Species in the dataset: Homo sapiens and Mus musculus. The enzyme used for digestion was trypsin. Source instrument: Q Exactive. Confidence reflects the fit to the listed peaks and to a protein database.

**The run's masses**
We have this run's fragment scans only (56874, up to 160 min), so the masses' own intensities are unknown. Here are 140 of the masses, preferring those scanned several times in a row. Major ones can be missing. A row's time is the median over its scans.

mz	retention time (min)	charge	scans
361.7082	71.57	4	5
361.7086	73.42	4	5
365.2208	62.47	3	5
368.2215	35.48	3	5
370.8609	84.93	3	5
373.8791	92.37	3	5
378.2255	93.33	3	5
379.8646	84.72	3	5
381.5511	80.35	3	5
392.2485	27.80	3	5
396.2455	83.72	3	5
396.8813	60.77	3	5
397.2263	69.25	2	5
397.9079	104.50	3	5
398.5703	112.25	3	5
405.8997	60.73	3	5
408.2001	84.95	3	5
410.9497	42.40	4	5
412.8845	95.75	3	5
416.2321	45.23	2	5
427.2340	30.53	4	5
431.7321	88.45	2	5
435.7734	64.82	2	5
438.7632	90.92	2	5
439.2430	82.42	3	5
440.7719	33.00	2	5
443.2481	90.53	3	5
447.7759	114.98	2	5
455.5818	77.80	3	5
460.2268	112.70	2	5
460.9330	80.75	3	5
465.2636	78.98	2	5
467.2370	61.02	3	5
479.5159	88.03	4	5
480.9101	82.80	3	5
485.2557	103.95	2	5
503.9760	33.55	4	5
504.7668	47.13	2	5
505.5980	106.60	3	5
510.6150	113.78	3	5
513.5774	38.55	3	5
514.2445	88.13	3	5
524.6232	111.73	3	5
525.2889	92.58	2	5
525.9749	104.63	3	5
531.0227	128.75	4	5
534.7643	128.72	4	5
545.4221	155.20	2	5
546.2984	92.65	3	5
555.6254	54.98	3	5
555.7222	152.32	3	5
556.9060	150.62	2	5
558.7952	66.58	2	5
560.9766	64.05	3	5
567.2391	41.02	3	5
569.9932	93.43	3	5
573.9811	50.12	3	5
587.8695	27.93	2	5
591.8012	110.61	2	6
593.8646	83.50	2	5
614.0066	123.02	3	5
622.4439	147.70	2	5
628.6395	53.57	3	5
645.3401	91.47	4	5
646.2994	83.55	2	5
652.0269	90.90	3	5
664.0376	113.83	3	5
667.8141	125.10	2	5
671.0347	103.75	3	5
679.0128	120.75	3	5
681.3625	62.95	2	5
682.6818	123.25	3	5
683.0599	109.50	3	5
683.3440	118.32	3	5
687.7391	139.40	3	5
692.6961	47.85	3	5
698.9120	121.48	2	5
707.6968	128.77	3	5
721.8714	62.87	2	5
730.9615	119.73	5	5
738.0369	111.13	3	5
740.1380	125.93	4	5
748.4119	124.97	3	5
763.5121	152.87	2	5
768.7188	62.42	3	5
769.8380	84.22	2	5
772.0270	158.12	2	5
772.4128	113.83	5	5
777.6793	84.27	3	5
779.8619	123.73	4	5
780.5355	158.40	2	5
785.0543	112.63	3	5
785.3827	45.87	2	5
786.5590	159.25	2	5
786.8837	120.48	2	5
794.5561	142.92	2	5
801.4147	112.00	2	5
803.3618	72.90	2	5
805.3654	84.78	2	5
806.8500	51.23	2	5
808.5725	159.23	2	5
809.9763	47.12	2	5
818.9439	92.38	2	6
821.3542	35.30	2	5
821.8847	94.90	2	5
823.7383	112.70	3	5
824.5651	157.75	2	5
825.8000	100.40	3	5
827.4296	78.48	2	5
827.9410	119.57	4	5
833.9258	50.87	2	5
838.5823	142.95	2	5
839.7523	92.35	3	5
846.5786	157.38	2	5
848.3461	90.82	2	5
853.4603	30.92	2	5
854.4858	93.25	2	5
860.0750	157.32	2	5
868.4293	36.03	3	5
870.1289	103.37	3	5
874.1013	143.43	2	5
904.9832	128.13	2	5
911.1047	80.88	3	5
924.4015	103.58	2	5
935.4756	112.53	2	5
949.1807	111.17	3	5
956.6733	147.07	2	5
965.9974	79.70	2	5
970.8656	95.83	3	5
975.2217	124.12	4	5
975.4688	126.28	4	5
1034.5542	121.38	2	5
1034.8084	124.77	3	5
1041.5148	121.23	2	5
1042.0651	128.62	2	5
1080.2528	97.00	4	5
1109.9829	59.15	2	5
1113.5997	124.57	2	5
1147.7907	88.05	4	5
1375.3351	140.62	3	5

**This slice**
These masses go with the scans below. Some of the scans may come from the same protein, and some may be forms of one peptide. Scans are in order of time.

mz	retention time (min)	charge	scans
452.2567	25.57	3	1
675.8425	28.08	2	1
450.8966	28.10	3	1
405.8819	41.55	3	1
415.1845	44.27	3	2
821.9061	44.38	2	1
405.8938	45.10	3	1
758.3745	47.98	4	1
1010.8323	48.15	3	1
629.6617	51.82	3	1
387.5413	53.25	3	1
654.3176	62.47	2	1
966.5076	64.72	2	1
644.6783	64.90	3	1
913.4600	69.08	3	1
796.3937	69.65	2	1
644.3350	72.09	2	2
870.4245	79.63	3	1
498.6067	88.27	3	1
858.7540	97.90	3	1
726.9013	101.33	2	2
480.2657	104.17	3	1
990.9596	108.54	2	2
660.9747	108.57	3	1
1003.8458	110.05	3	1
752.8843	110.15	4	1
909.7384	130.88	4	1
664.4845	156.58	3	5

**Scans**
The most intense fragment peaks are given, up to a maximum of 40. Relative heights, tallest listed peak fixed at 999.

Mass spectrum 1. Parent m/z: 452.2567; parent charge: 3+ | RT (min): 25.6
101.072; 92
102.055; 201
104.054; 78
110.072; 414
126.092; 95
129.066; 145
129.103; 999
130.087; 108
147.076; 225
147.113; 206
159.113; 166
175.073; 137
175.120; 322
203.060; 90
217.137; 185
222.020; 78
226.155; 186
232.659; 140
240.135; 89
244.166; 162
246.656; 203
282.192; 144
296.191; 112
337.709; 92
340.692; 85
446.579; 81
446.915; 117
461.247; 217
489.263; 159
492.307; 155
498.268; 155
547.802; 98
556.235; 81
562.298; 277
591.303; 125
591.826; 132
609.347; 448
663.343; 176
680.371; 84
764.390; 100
Rank 1: HRVVVTTTSQAR (confidence 0.99)
Protein: 3'-5' exoribonuclease HELZ2 (HELZ2, Q9BYK8)
Identified fragments: y1 (175.12), y4 (461.25), y5 (562.30), y6 (663.34), y7 (764.39), y11++ (609.35), b4 (492.31), b4++ (246.66), b5++ (296.19), b6-H2O++ (337.71), precursor-NH3+++ (446.58), imm(Q) (101.07), imm(H) (110.07), precursor-NH3+++ 13C (446.92)

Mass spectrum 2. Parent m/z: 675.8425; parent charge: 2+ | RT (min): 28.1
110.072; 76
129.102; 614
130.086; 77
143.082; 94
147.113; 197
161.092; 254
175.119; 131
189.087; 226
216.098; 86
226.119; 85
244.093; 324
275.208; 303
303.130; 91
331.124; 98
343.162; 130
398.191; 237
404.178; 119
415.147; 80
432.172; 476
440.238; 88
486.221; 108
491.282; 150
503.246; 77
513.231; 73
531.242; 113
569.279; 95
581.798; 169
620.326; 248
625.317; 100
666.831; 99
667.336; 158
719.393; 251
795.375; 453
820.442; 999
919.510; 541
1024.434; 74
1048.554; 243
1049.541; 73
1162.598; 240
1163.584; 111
Rank 1: TSNEVTVETDKK (confidence 0.99)
Protein: Protein FAM114A2 (FAM114A2, Q9NRY5)
Identified fragments: y1 (147.11), y2 (275.21), y4 (491.28), y5 (620.33), y6 (719.39), y7 (820.44), y8 (919.51), y9 (1048.55), y10 (1162.60), y10++ (581.80), y11++ (625.32), b2 (189.09), b3 (303.13), b4 (432.17), b5 (531.24), y1-H2O (129.10), y1-NH3 (130.09), b4-NH3 (415.15), b5-H2O (513.23), a2 (161.09), a4 (404.18), a5 (503.25), precursor-H2O++ (666.83), int(NE-CO) (216.10), int(NE) (244.09), int(SNE) (331.12), int(NEV) (343.16), precursor-H2O++ 13C (667.34)

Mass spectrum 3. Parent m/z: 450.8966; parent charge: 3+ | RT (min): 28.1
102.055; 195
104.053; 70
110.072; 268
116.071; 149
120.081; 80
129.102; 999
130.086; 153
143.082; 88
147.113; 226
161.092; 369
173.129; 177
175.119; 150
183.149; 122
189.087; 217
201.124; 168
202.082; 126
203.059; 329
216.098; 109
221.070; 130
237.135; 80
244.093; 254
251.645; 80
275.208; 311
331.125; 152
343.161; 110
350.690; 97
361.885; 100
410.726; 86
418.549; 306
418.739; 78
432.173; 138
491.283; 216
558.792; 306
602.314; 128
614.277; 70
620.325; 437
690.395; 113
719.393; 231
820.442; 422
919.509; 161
Same neutral mass as scan 2, in a different charge state and at about the same time. Recurring here: scan 2's b4, y1, y2, y4, y5, y6, y7 and y8.
Rank 1: TSNEVTVETDKK (confidence 0.99)
Protein: Protein FAM114A2 (FAM114A2, Q9NRY5)
Identified fragments: y1 (147.11), y2 (275.21), y4 (491.28), y5 (620.33), y6 (719.39), y7 (820.44), y7++ (410.73), y8 (919.51), b2 (189.09), b4 (432.17), y1-H2O (129.10), y1-NH3 (130.09), y5-H2O (602.31), b6-H2O (614.28), a2 (161.09), int(VT-CO) (173.13), int(VT) (201.12), int(SN) (202.08), int(NE-CO) (216.10), int(NE) (244.09), int(SNE) (331.13), int(NEV) (343.16), imm(E) (102.06)

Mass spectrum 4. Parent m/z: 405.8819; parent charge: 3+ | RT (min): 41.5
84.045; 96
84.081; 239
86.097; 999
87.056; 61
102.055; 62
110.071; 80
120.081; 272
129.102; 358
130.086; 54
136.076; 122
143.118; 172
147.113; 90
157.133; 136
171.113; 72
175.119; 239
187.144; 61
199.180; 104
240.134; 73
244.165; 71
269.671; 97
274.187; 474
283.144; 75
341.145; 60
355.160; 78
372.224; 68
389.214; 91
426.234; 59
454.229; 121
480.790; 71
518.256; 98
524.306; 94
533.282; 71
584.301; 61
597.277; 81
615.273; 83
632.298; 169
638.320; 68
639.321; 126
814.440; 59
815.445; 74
Rank 1: QKDVLNEDVR (confidence 0.99)
Protein: Rho-associated protein kinase 2 (ROCK2, O75116)
Identified fragments: y1 (175.12), y2 (274.19), y3 (389.21), y4 (518.26), y5 (632.30), y5-NH3 (615.27), b2-NH3 (240.13), b2-H2O++ (120.08), b3-NH3 (355.16), b4-NH3 (454.23), imm(E-H2O) (84.05), imm(K-NH3) (84.08), imm(L/I) (86.10), imm(N) (87.06), imm(E) (102.06)

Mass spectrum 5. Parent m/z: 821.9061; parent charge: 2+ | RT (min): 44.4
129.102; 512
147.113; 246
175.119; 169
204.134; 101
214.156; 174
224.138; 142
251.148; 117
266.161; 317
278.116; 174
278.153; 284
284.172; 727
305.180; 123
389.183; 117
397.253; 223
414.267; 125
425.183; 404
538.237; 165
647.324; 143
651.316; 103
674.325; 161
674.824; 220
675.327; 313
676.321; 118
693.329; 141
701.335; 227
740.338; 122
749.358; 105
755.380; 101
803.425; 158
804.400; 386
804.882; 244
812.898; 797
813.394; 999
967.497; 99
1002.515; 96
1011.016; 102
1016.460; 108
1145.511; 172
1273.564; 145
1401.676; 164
Rank 1: QLKQENNHLMEMK (confidence 0.50); QIKQENNHLMEMK (confidence 0.50)
I/L variants: identical fragment masses.
Protein: Rho-associated protein kinase 2 (ROCK2, O75116)
Identified fragments (top candidate): y1 (147.11), y2 (278.15), y4 (538.24), y5 (651.32), y8 (1016.46), y9 (1145.51), y10 (1273.56), y11 (1401.68), y11++ (701.34), y1-H2O (129.10), y3-H2O (389.18), y12-NH3++ (749.36), b2-H2O (224.14), b11-H2O++ (674.33), b11-NH3++ (674.82), b12-NH3++ (740.34), a2 (214.16), precursor-H2O++ (812.90), precursor-NH3++ (813.39), int(HL) (251.15), b11-NH3++ 13C (675.33)

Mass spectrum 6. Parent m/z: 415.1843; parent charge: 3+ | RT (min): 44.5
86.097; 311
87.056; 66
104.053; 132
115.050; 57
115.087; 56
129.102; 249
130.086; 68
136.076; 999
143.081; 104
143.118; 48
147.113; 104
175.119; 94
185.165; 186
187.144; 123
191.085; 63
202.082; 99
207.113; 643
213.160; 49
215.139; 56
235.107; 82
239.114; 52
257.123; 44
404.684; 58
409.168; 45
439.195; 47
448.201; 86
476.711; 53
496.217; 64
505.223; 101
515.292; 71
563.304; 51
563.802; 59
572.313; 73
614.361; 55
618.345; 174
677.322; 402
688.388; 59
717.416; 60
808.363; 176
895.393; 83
Rank 1: not identified

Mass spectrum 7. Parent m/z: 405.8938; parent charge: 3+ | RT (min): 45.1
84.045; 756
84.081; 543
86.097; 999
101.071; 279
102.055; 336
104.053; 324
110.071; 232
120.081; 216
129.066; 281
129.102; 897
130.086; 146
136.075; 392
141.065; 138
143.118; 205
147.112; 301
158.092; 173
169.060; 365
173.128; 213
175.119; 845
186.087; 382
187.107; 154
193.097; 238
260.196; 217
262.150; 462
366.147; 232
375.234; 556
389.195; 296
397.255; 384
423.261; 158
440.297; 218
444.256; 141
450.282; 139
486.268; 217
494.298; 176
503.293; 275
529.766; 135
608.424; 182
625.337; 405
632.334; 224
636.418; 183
Rank 1: LKDVQEQLSR (confidence 0.99)
Protein: Rho-associated protein kinase 2 (ROCK2, O75116)
Identified fragments: y1 (175.12), y2 (262.15), y3 (375.23), y4 (503.29), y5 (632.33), y1-NH3 (158.09), y4-NH3 (486.27), imm(E-H2O) (84.05), imm(K-NH3) (84.08), imm(L/I) (86.10), imm(Q) (101.07), imm(E) (102.06)

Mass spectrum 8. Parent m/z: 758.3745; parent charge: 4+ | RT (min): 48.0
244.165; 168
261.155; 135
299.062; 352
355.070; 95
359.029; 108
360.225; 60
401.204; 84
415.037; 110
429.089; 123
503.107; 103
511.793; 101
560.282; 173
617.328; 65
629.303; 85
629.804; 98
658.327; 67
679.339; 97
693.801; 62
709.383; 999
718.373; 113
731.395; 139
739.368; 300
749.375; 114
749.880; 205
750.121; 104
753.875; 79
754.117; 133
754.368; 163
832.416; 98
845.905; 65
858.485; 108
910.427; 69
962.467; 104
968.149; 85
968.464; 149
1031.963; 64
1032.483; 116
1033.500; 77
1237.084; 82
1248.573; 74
Rank 1: KSLTKPLAENEEGEKQSEAENTEQVNK (confidence 0.90)
Protein: Protein FAM114A2 (FAM114A2, Q9NRY5)
Identified fragments: y2 (261.16), y3 (360.23), y5 (617.33), y6 (718.37), y7 (832.42), y9 (1032.48), y11 (1248.57), y15++ (845.91), y16++ (910.43), y18++ (1031.96), y22++ (1237.08), y26+++ (968.15), precursor-H2O++++ (753.88), precursor-NH3++++ (754.12), precursor-NH3++++ 13C (754.37)

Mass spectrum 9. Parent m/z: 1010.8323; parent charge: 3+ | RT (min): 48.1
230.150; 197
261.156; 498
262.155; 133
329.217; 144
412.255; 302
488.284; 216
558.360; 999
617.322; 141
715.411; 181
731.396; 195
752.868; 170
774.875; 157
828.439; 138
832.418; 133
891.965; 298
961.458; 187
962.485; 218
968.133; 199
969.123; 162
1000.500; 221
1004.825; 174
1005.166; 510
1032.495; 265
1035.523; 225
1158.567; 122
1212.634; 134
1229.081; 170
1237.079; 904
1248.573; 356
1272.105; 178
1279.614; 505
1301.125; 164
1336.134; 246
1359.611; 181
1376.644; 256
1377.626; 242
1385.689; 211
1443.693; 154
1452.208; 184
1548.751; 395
The same neutral mass as scan 8, in a different charge state and at about the same time. Shared peaks include scan 8's y2, y5, y7, y9, y11, y22++ and y26+++.
Rank 1: KSLTKPLAENEEGEKQSEAENTEQVNK (confidence 0.99)
Protein: Protein FAM114A2 (FAM114A2, Q9NRY5)
Identified fragments: y2 (261.16), y4 (488.28), y5 (617.32), y7 (832.42), y8 (961.46), y9 (1032.50), y11 (1248.57), y12 (1376.64), y13++ (752.87), y22++ (1237.08), y23++ (1301.13), y26+++ (968.13), b3 (329.22), b5 (558.36), b16++ (891.97), b19++ (1035.52), b23++ (1272.11), b24++ (1336.13), b25++ (1385.69), y12-NH3 (1359.61), b4-H2O (412.26), precursor-H2O+++ (1004.83), precursor-NH3+++ (1005.17), int(TK) (230.15)

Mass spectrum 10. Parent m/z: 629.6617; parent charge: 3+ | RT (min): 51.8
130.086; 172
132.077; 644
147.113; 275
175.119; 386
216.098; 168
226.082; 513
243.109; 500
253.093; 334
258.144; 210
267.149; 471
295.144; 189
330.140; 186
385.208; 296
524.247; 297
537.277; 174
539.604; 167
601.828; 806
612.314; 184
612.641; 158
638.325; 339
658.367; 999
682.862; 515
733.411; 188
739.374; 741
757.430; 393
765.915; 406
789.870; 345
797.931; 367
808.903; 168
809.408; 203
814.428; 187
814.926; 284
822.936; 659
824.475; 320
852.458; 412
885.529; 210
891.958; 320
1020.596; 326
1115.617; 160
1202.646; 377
Rank 1: NQNSQISTEKVNQLQR (confidence 0.99)
Protein: Rho-associated protein kinase 2 (ROCK2, O75116)
Identified fragments: y1 (175.12), y5 (658.37), y6 (757.43), y7 (885.53), y9 (1115.62), y10 (1202.65), y10++ (601.83), y13++ (765.92), y14++ (822.94), b2 (243.11), y14-NH3++ (814.43), b2-NH3 (226.08), int(QNS) (330.14), y14-NH3++ 13C (814.93)

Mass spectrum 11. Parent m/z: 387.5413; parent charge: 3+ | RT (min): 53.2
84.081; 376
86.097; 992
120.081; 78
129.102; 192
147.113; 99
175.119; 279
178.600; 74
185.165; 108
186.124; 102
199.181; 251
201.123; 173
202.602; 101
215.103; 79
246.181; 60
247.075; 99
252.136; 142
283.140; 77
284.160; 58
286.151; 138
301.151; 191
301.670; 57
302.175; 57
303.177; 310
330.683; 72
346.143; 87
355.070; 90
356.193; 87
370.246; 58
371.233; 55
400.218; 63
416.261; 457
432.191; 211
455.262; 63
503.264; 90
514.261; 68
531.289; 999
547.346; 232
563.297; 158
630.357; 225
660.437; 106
Rank 1: GKDMVVDIQR (confidence 0.99)
Protein: Nuclear migration protein nudC (NUDC, Q9Y266)
Identified fragments: y1 (175.12), y2 (303.18), y3 (416.26), y4 (531.29), y5 (630.36), b2 (186.12), b3 (301.15), b4 (432.19), y2-NH3 (286.15), y4-NH3 (514.26), b3-H2O (283.14), int(VD) (215.10), int(DM) (247.08), int(DMV) (346.14), imm(K-NH3) (84.08), imm(L/I) (86.10)

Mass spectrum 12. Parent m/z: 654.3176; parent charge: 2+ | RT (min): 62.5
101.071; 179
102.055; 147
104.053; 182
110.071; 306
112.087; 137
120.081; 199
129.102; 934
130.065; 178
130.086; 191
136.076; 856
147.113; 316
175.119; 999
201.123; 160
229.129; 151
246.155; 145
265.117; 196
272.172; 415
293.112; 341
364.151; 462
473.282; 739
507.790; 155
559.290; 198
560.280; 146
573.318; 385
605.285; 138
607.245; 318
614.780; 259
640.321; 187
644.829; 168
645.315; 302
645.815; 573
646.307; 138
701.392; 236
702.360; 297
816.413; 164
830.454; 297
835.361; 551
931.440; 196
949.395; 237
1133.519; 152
Rank 1: YGRDDIDNIAR (confidence 0.99)
Protein: SWI/SNF-related matrix-associated actin-dependent regulator of chromatin subfamily A member 1 (SMARCA1, P28370)
Identified fragments: y1 (175.12), y2 (246.16), y4 (473.28), y6 (701.39), y7 (816.41), y8 (931.44), b5 (607.25), b7 (835.36), b8 (949.40), b10 (1133.52), y2-NH3 (229.13), precursor-H2O++ (645.32), imm(R-NH3) (112.09), imm(Y) (136.08)

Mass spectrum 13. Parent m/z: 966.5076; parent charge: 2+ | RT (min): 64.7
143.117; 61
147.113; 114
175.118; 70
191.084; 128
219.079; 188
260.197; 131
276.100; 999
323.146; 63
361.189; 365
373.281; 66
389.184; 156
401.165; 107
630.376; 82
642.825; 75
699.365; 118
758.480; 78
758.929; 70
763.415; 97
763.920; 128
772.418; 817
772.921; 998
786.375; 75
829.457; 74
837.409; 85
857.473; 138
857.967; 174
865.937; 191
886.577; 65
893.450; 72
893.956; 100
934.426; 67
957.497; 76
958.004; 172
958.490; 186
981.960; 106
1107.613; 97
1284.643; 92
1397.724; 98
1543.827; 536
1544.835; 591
Rank 1: SMGLPTSDEQKKQEILK (confidence 0.99)
Protein: Nuclear migration protein nudC (NUDC, Q9Y266)
Identified fragments: y1 (147.11), y2 (260.20), y3 (373.28), y5 (630.38), y6 (758.48), y7 (886.58), y13 (1543.83), y13++ (772.42), y15++ (857.47), b2 (219.08), b3 (276.10), b4 (389.18), b16++ (893.45), y13-H2O++ (763.42), a2 (191.08), a4 (361.19), precursor-H2O++ (957.50), int(PTSD) (401.17), y13-H2O++ 13C (763.92), y13++ 13C (772.92), y15++ 13C (857.97), b16++ 13C (893.96), precursor-H2O++ 13C (958.00), y13 13C (1544.84)

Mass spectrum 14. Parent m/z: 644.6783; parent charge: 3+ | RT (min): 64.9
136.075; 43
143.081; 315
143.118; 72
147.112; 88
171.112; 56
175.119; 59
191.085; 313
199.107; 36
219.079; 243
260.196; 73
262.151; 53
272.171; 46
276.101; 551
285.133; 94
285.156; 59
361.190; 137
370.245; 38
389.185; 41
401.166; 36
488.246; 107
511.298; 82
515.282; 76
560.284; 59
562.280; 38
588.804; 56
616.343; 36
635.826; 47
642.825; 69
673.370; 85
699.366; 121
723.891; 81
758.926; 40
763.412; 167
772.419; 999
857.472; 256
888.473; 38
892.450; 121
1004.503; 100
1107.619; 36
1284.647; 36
The same neutral mass as scan 13, at another charge and at about the same time. Shared peaks include that scan's b2, b3, b4, y1, y2, y13++ and y15++.
Rank 1: SMGLPTSDEQKKQEILK (confidence 0.90)
Protein: Nuclear migration protein nudC (NUDC, Q9Y266)
Identified fragments: y1 (147.11), y2 (260.20), y11++ (673.37), y12++ (723.89), y13++ (772.42), y15++ (857.47), b2 (219.08), b3 (276.10), b4 (389.19), y13-H2O++ (763.41), a2 (191.09), a4 (361.19), int(GL-CO) (143.12), int(GL) (171.11), int(PT) (199.11), int(PTSD) (401.17)

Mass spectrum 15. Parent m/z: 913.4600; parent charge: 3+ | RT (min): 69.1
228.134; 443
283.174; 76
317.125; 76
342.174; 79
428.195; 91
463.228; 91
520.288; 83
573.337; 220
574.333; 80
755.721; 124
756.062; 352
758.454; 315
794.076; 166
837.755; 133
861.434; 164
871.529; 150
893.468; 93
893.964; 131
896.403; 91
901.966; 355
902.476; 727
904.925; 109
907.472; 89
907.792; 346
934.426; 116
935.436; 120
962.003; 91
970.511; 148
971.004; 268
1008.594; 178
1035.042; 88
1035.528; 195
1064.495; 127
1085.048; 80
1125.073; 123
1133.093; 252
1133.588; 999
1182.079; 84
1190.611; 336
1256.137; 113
Rank 1: GVAMNPVEHPFGGGN[Deamidated]HQHIGKPSTIR (confidence 0.75); GVAMNPVEHPFGGGNHQ[Deamidated]HIGKPSTIR (confidence 0.15); other (confidence 0.10)
The fragments leave the site open.
Protein: Large ribosomal subunit protein uL2 (RPL8, P62917)
Identified fragments (top candidate): y5 (573.34), y7 (758.45), y8 (871.53), y9 (1008.59), y17++ (902.48), y18++ (971.00), y19++ (1035.53), y20++ (1085.05), y21++ (1133.59), y22++ (1190.61), y23++ (1256.14), y23+++ (837.76), y24+++ (861.43), b3 (228.13), b9 (935.44), b18++ (934.43), y17-H2O++ (893.47), y17-NH3++ (893.96), y18-H2O++ (962.00), y21-NH3++ (1125.07), y22-NH3++ (1182.08), precursor-H2O+++ (907.47), precursor-NH3+++ (907.79)

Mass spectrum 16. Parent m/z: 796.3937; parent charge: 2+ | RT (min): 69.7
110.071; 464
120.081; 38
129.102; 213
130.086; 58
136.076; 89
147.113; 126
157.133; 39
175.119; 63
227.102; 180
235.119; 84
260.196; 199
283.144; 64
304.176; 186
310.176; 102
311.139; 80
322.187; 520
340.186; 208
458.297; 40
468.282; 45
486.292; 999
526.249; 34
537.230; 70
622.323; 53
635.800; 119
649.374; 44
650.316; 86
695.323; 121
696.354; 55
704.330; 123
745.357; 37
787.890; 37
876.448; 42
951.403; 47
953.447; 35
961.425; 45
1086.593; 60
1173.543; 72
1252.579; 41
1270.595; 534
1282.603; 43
Rank 1: AIHPGAGYEGISEYK (confidence 0.99)
Protein: Dedicator of cytokinesis protein 5 (DOCK5, Q9H7D0)
Identified fragments: y1 (147.11), y2 (310.18), y4 (526.25), y6 (696.35), y11 (1173.54), y12 (1270.60), y12++ (635.80), y13++ (704.33), b3 (322.19), b10 (953.45), b13 (1282.60), y1-H2O (129.10), y1-NH3 (130.09), y12-H2O (1252.58), y13-H2O++ (695.32), b3-H2O (304.18), a2 (157.13), int(HP) (235.12), imm(H) (110.07), imm(Y) (136.08)

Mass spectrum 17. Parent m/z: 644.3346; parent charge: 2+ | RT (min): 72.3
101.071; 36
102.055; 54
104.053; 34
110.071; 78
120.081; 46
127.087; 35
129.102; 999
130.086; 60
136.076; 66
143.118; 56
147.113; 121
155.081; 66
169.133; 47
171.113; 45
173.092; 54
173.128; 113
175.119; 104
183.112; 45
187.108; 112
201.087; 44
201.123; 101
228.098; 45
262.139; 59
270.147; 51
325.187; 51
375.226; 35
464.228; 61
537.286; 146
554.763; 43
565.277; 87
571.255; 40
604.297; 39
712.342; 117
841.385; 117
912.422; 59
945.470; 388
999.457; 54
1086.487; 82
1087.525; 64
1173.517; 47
Rank 1: DVKPDNMLLDK (confidence 0.99)
Protein: Rho-associated protein kinase 2 (ROCK2, O75116) (or a close relative)
Identified fragments: y1 (147.11), y2 (262.14), y3 (375.23), y8 (945.47), y9++ (537.29), y1-H2O (129.10), y1-NH3 (130.09), b3-H2O (325.19), a2 (187.11), int(PDNML) (571.26), imm(M) (104.05)
Probably mixed in: LSSSAEFTGMTR (2+), giving y1 (175.12), b2 (201.12), y4 (464.23), y5 (565.28), y6 (712.34), y7 (841.39), y8 (912.42), y9 (999.46), y10 (1086.49), y11 (1173.52)

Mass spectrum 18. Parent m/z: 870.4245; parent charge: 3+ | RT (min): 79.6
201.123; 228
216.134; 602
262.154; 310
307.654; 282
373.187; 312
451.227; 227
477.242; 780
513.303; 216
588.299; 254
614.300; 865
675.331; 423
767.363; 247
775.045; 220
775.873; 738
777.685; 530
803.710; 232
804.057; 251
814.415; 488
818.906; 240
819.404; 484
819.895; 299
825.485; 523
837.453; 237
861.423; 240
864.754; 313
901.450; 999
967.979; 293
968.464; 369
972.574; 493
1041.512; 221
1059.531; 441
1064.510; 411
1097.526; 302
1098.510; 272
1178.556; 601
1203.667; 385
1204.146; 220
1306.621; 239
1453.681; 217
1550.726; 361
Rank 1: SLSKGDSPVTSPFQNYSSIHSQSR (confidence 0.99)
Protein: Anaphase-promoting complex subunit 1 (ANAPC1, Q9H1A4)
Identified fragments: y2 (262.15), y4 (477.24), y5 (614.30), y5++ (307.65), y7 (814.42), y8 (901.45), y8++ (451.23), y9 (1064.51), y10 (1178.56), y11 (1306.62), y12 (1453.68), y13 (1550.73), y13++ (775.87), y17++ (967.98), b2 (201.12), b6 (588.30), b7 (675.33), b11 (1059.53), y3-NH3 (373.19), y13-NH3++ (767.36), b11-H2O (1041.51), precursor-NH3+++ (864.75), int(SK) (216.13)

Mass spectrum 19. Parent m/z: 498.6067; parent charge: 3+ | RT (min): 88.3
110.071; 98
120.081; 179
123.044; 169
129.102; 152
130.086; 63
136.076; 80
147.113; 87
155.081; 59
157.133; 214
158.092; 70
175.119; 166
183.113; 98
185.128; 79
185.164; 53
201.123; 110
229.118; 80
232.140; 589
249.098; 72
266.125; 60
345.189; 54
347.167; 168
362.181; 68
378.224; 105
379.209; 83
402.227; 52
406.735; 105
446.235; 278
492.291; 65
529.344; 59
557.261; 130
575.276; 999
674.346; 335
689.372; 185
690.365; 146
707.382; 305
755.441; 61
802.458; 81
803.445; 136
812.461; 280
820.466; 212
Rank 1: QHLLTNLVEVDGR (confidence 0.99)
Protein: sn-1-specific diacylglycerol lipase ABHD11 (ABHD11, Q8NFV4)
Identified fragments: y1 (175.12), y2 (232.14), y3 (347.17), y4 (446.24), y5 (575.28), y6 (674.35), b2 (266.13), b3 (379.21), b4 (492.29), b6 (707.38), b7 (820.47), y1-NH3 (158.09), b2-NH3 (249.10), b3-NH3 (362.18), b6-H2O (689.37), b6-H2O++ (345.19), b7-H2O (802.46), b7-NH3 (803.45), b7-NH3++ (402.23), int(VE-CO) (201.12), int(VE) (229.12), imm(H) (110.07)

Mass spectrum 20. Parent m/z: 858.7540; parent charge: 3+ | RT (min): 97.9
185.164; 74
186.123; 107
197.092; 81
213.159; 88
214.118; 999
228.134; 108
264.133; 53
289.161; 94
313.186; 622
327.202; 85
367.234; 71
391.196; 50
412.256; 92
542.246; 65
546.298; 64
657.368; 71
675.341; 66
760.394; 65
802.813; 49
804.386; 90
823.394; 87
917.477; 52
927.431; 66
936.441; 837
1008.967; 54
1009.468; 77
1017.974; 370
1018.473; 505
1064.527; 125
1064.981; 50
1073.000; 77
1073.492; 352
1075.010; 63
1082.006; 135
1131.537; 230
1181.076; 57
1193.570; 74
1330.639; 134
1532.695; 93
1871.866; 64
Rank 1: VNVVQYPELSDHEFIEEKENR (confidence 0.99)
Protein: Anaphase-promoting complex subunit 1 (ANAPC1, Q9H1A4)
Identified fragments: y2 (289.16), y4 (546.30), y5 (675.34), y6 (804.39), y8 (1064.53), y9 (1193.57), y10 (1330.64), y12 (1532.70), y13++ (823.39), y15 (1871.87), y15++ (936.44), y16++ (1017.97), y17++ (1082.01), y18++ (1131.54), y19++ (1181.08), b2 (214.12), b3 (313.19), b4 (412.26), y15-H2O++ (927.43), y16-H2O++ (1008.97), y16-NH3++ (1009.47), y17-H2O++ (1073.00), y17-NH3++ (1073.49), b2-NH3 (197.09), a2 (186.12), int(VQ) (228.13), int(VVQ) (327.20), int(VQY) (391.20), int(PELSD) (542.25), y16++ 13C (1018.47)

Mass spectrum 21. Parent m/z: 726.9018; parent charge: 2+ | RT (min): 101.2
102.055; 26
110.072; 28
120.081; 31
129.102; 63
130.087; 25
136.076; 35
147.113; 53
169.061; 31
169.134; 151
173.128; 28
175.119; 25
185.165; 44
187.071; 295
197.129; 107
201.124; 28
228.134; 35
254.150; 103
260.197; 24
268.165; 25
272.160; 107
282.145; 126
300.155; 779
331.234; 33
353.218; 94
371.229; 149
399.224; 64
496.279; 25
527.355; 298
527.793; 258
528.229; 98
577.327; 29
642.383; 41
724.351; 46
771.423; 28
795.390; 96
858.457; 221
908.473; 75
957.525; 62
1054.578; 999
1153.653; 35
Rank 1: EGLVPVSEDPVAIK (confidence 0.99)
Protein: Ubiquitin carboxyl-terminal hydrolase 10 (USP10, Q14694)
Identified fragments: y1 (147.11), y2 (260.20), y3 (331.23), y5 (527.36), y6 (642.38), y7 (771.42), y8 (858.46), y9 (957.53), y10 (1054.58), y10++ (527.79), y11 (1153.65), y11++ (577.33), b2 (187.07), b3 (300.16), b4 (399.22), b5 (496.28), y1-H2O (129.10), y1-NH3 (130.09), b2-H2O (169.06), b3-H2O (282.15), a1 (102.06), a3 (272.16), a4 (371.23), int(VP-CO) (169.13), int(VP) (197.13), int(PVA) (268.17), int(PVSED) (528.23)

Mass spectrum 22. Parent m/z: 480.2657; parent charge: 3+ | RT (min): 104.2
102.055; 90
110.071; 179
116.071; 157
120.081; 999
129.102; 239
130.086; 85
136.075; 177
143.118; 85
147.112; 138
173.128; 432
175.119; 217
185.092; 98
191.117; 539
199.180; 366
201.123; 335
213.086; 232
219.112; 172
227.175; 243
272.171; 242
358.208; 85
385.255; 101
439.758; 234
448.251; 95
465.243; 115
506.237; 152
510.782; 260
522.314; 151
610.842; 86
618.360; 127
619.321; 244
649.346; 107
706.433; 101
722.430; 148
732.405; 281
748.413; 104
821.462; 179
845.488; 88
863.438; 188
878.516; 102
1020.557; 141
Rank 1: AFSIAQDALHIPR (confidence 0.99)
Protein: Calmin (CLMN, Q96JQ2)
Identified fragments: y1 (175.12), y2 (272.17), y3 (385.26), y4 (522.31), y6 (706.43), y7 (821.46), y9 (1020.56), y9++ (510.78), y11++ (610.84), b2 (219.11), a2 (191.12), int(SI-CO) (173.13), int(SI) (201.12), imm(H) (110.07), imm(F) (120.08)

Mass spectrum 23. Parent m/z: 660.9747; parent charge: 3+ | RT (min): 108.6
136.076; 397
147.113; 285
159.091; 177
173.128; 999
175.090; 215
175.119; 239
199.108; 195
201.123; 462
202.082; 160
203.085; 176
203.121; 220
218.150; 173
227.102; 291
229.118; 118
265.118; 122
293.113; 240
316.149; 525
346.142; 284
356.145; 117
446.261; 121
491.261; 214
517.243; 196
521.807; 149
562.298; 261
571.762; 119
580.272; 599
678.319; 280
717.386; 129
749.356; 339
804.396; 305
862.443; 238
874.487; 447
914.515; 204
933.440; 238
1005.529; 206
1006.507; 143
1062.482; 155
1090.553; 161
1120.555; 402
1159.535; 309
Rank 1: MASNIFGTPEENQASWAK (confidence 0.99)
Protein: Jupiter microtubule associated homolog 1 (JPT1, Q9UK76)
Identified fragments: y1 (147.11), y2 (218.15), y4 (491.26), y5 (562.30), y7 (804.40), y8 (933.44), y9 (1062.48), y10 (1159.54), y10++ (580.27), b2 (203.09), b5 (517.24), y2-NH3 (201.12), y10-NH3++ (571.76), a2 (175.09), int(PEE) (356.15), imm(W) (159.09)

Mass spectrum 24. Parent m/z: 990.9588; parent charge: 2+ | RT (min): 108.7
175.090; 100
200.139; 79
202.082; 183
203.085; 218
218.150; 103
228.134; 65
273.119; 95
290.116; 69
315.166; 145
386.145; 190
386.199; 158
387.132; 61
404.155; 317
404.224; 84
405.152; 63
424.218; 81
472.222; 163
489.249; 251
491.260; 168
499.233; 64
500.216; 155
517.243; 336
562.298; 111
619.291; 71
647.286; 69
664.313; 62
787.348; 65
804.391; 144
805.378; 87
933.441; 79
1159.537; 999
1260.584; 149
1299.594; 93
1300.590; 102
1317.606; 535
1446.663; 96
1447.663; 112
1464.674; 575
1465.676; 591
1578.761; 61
Same neutral mass as scan 23, in a different charge state and at about the same time. Shared peaks include that scan's b2, b5, y2, y4, y5, y7, y8 and y10.
Rank 1: MASNIFGTPEENQASWAK (confidence 0.99)
Protein: Jupiter microtubule associated homolog 1 (JPT1, Q9UK76)
Identified fragments: y2 (218.15), y4 (491.26), y5 (562.30), y7 (804.39), y8 (933.44), y10 (1159.54), y11 (1260.58), y12 (1317.61), y13 (1464.67), b2 (203.09), b3 (290.12), b4 (404.16), b5 (517.24), b6 (664.31), y2-H2O (200.14), y12-H2O (1299.59), y12-NH3 (1300.59), y13-H2O (1446.66), b4-H2O (386.15), b4-NH3 (387.13), b5-H2O (499.23), b5-NH3 (500.22), b6-NH3 (647.29), a2 (175.09), a5 (489.25), int(SN) (202.08), int(NI) (228.13), int(ASN) (273.12), int(SNI) (315.17), y13-H2O 13C (1447.66), y13 13C (1465.68)

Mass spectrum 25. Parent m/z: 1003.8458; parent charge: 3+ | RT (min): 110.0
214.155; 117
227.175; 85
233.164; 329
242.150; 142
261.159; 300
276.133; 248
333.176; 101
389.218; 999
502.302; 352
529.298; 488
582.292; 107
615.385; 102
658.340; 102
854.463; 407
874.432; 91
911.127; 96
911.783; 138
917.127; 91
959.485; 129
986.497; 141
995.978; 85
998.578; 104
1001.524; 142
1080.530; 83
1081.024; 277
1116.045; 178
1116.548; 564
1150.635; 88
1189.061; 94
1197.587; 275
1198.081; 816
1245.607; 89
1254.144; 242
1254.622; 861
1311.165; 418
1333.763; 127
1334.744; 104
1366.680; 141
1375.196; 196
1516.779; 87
Rank 1: IFQILYANEGESKKEQ[Deamidated]EFPVEPVGEK (confidence 0.75); IFQILYAN[Deamidated]EGESKKEQEFPVEPVGEK (confidence 0.15)
The fragments leave the site open.
Protein: Rho-associated protein kinase 2 (ROCK2, O75116)
Identified fragments (top candidate): y3 (333.18), y5 (529.30), y6 (658.34), y8 (854.46), y9 (1001.52), y13 (1516.78), y17++ (959.49), y19++ (1081.02), y20++ (1116.55), y21++ (1198.08), y22++ (1254.62), y23++ (1311.17), y24++ (1375.20), y24+++ (917.13), b2 (261.16), b3 (389.22), b4 (502.30), b5 (615.39), y21-H2O++ (1189.06), y22-H2O++ (1245.61), y24-NH3++ (1366.68), b17-H2O++ (995.98), a2 (233.16), int(QI-CO) (214.16), int(IL) (227.18), int(QI) (242.15), int(FQ) (276.13)

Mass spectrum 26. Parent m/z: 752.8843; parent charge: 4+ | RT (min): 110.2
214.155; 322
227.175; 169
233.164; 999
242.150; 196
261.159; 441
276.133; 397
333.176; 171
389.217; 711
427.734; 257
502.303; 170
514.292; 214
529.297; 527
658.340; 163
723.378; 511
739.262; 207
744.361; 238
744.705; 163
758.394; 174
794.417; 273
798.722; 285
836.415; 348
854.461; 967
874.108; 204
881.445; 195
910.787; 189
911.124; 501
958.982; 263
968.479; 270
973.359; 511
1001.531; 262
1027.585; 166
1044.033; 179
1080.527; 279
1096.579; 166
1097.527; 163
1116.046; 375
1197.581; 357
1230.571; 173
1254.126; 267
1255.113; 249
Rank 1: IFQILYANEGESKKEQEFPVEPVGEK (confidence 0.99)
Protein: Rho-associated protein kinase 2 (ROCK2, O75116)
Identified fragments: y3 (333.18), y5 (529.30), y6 (658.34), y8 (854.46), y8++ (427.73), y9 (1001.53), y13++ (758.39), y17++ (958.98), y19++ (1080.53), y20++ (1116.05), y20+++ (744.36), y21++ (1197.58), y21+++ (798.72), y22++ (1254.13), y22+++ (836.42), y23+++ (874.11), b2 (261.16), b3 (389.22), b4 (502.30), a2 (233.16), int(QI-CO) (214.16), int(IL) (227.18), int(QI) (242.15), int(FQ) (276.13)

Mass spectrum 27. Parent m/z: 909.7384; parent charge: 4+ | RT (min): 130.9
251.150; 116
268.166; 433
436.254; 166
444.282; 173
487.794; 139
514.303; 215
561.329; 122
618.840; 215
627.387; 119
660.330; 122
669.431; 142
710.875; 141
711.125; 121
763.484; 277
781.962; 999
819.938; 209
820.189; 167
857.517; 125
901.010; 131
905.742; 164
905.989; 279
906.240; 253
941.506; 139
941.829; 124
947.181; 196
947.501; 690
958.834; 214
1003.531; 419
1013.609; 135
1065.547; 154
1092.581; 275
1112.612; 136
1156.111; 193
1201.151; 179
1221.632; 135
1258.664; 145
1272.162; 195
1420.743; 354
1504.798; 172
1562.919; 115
Rank 1: VFIPGLPAPSLTMSN[Deamidated]TMPRPSTPLDGVSTPKPLSK as its M+1 isotope (confidence 0.90)
Protein: Anaphase-promoting complex subunit 1 (ANAPC1, Q9H1A4)
Identified fragments: y4 (444.28), y6 (669.43), y8 (857.52), y10 (1013.61), y21++ (1112.61), y22++ (1156.11), y23++ (1221.63), y24++ (1272.16), y27++ (1420.74), y27+++ (947.50), y29++ (1504.80), y29+++ (1003.53), y32+++ (1092.58), b5 (514.30), b6 (627.39), int(IPG) (268.17)

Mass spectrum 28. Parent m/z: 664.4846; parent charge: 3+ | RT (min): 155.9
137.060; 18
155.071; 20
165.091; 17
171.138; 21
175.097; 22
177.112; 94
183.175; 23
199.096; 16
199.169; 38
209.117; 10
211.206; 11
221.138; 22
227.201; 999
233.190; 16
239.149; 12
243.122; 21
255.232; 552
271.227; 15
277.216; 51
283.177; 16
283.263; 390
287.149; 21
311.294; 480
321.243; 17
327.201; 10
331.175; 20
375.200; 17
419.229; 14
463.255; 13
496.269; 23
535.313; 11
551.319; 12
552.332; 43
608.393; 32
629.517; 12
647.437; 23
Rank 1: none found

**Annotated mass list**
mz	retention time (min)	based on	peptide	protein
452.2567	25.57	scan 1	HRVVVTTTSQAR	HELZ2
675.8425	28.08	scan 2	TSNEVTVETDKK	FAM114A2
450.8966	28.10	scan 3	TSNEVTVETDKK	FAM114A2
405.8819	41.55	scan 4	QKDVLNEDVR	ROCK2
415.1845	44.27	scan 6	unlabelled	-
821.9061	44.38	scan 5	QLKQENNHLMEMK (I or L uncertain)	ROCK2
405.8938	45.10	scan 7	LKDVQEQLSR	ROCK2
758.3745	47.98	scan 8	KSLTKPLAENEEGEKQSEAENTEQVNK	FAM114A2
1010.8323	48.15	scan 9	KSLTKPLAENEEGEKQSEAENTEQVNK	FAM114A2
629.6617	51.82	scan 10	NQNSQISTEKVNQLQR	ROCK2
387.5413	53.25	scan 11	GKDMVVDIQR	NUDC
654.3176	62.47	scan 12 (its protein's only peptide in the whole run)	YGRDDIDNIAR	SMARCA1 (rests on one peptide)
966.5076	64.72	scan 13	SMGLPTSDEQKKQEILK	NUDC
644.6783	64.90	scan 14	SMGLPTSDEQKKQEILK	NUDC
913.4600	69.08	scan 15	GVAMNPVEHPFGGGN[Deamidated]HQHIGKPSTIR (site uncertain)	RPL8
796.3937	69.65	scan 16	AIHPGAGYEGISEYK	DOCK5
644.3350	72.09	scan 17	DVKPDNMLLDK	ROCK2 (or a close relative)
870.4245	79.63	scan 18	SLSKGDSPVTSPFQNYSSIHSQSR	ANAPC1
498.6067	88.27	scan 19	QHLLTNLVEVDGR	ABHD11
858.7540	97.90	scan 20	VNVVQYPELSDHEFIEEKENR	ANAPC1
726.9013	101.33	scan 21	EGLVPVSEDPVAIK	USP10
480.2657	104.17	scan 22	AFSIAQDALHIPR	CLMN
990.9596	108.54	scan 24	MASNIFGTPEENQASWAK	JPT1
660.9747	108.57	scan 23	MASNIFGTPEENQASWAK	JPT1
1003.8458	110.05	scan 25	IFQILYANEGESKKEQ[Deamidated]EFPVEPVGEK (site uncertain)	ROCK2
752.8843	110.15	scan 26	IFQILYANEGESKKEQEFPVEPVGEK	ROCK2
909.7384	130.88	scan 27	VFIPGLPAPSLTMSN[Deamidated]TMPRPSTPLDGVSTPKPLSK as its M+1 isotope	ANAPC1
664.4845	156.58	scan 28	unlabelled	-

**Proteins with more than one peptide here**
- Scans 2, 3, 8 and 9: 2 peptides of Protein FAM114A2 (FAM114A2, Q9NRY5). These scans cover residues 223-234 and 342-368 of its 505 residues.
- Scans 4, 5, 7, 10, 17, 25 and 26: 6 peptides of Rho-associated protein kinase 2 (ROCK2, O75116). These scans cover residues 214-224, 547-562, 781-790, 826-838, 996-1005 and 1227-1252 of its 1388 residues. 1 of the peptides could also come from a close relative.
- Scans 11, 13 and 14: 2 peptides of Nuclear migration protein nudC (NUDC, Q9Y266). These scans cover residues 195-204 and 298-314 of its 331 residues.
- Scans 18, 20 and 27: 3 peptides of Anaphase-promoting complex subunit 1 (ANAPC1, Q9H1A4). These scans cover residues 307-330, 509-543 and 1049-1069 of its 1944 residues.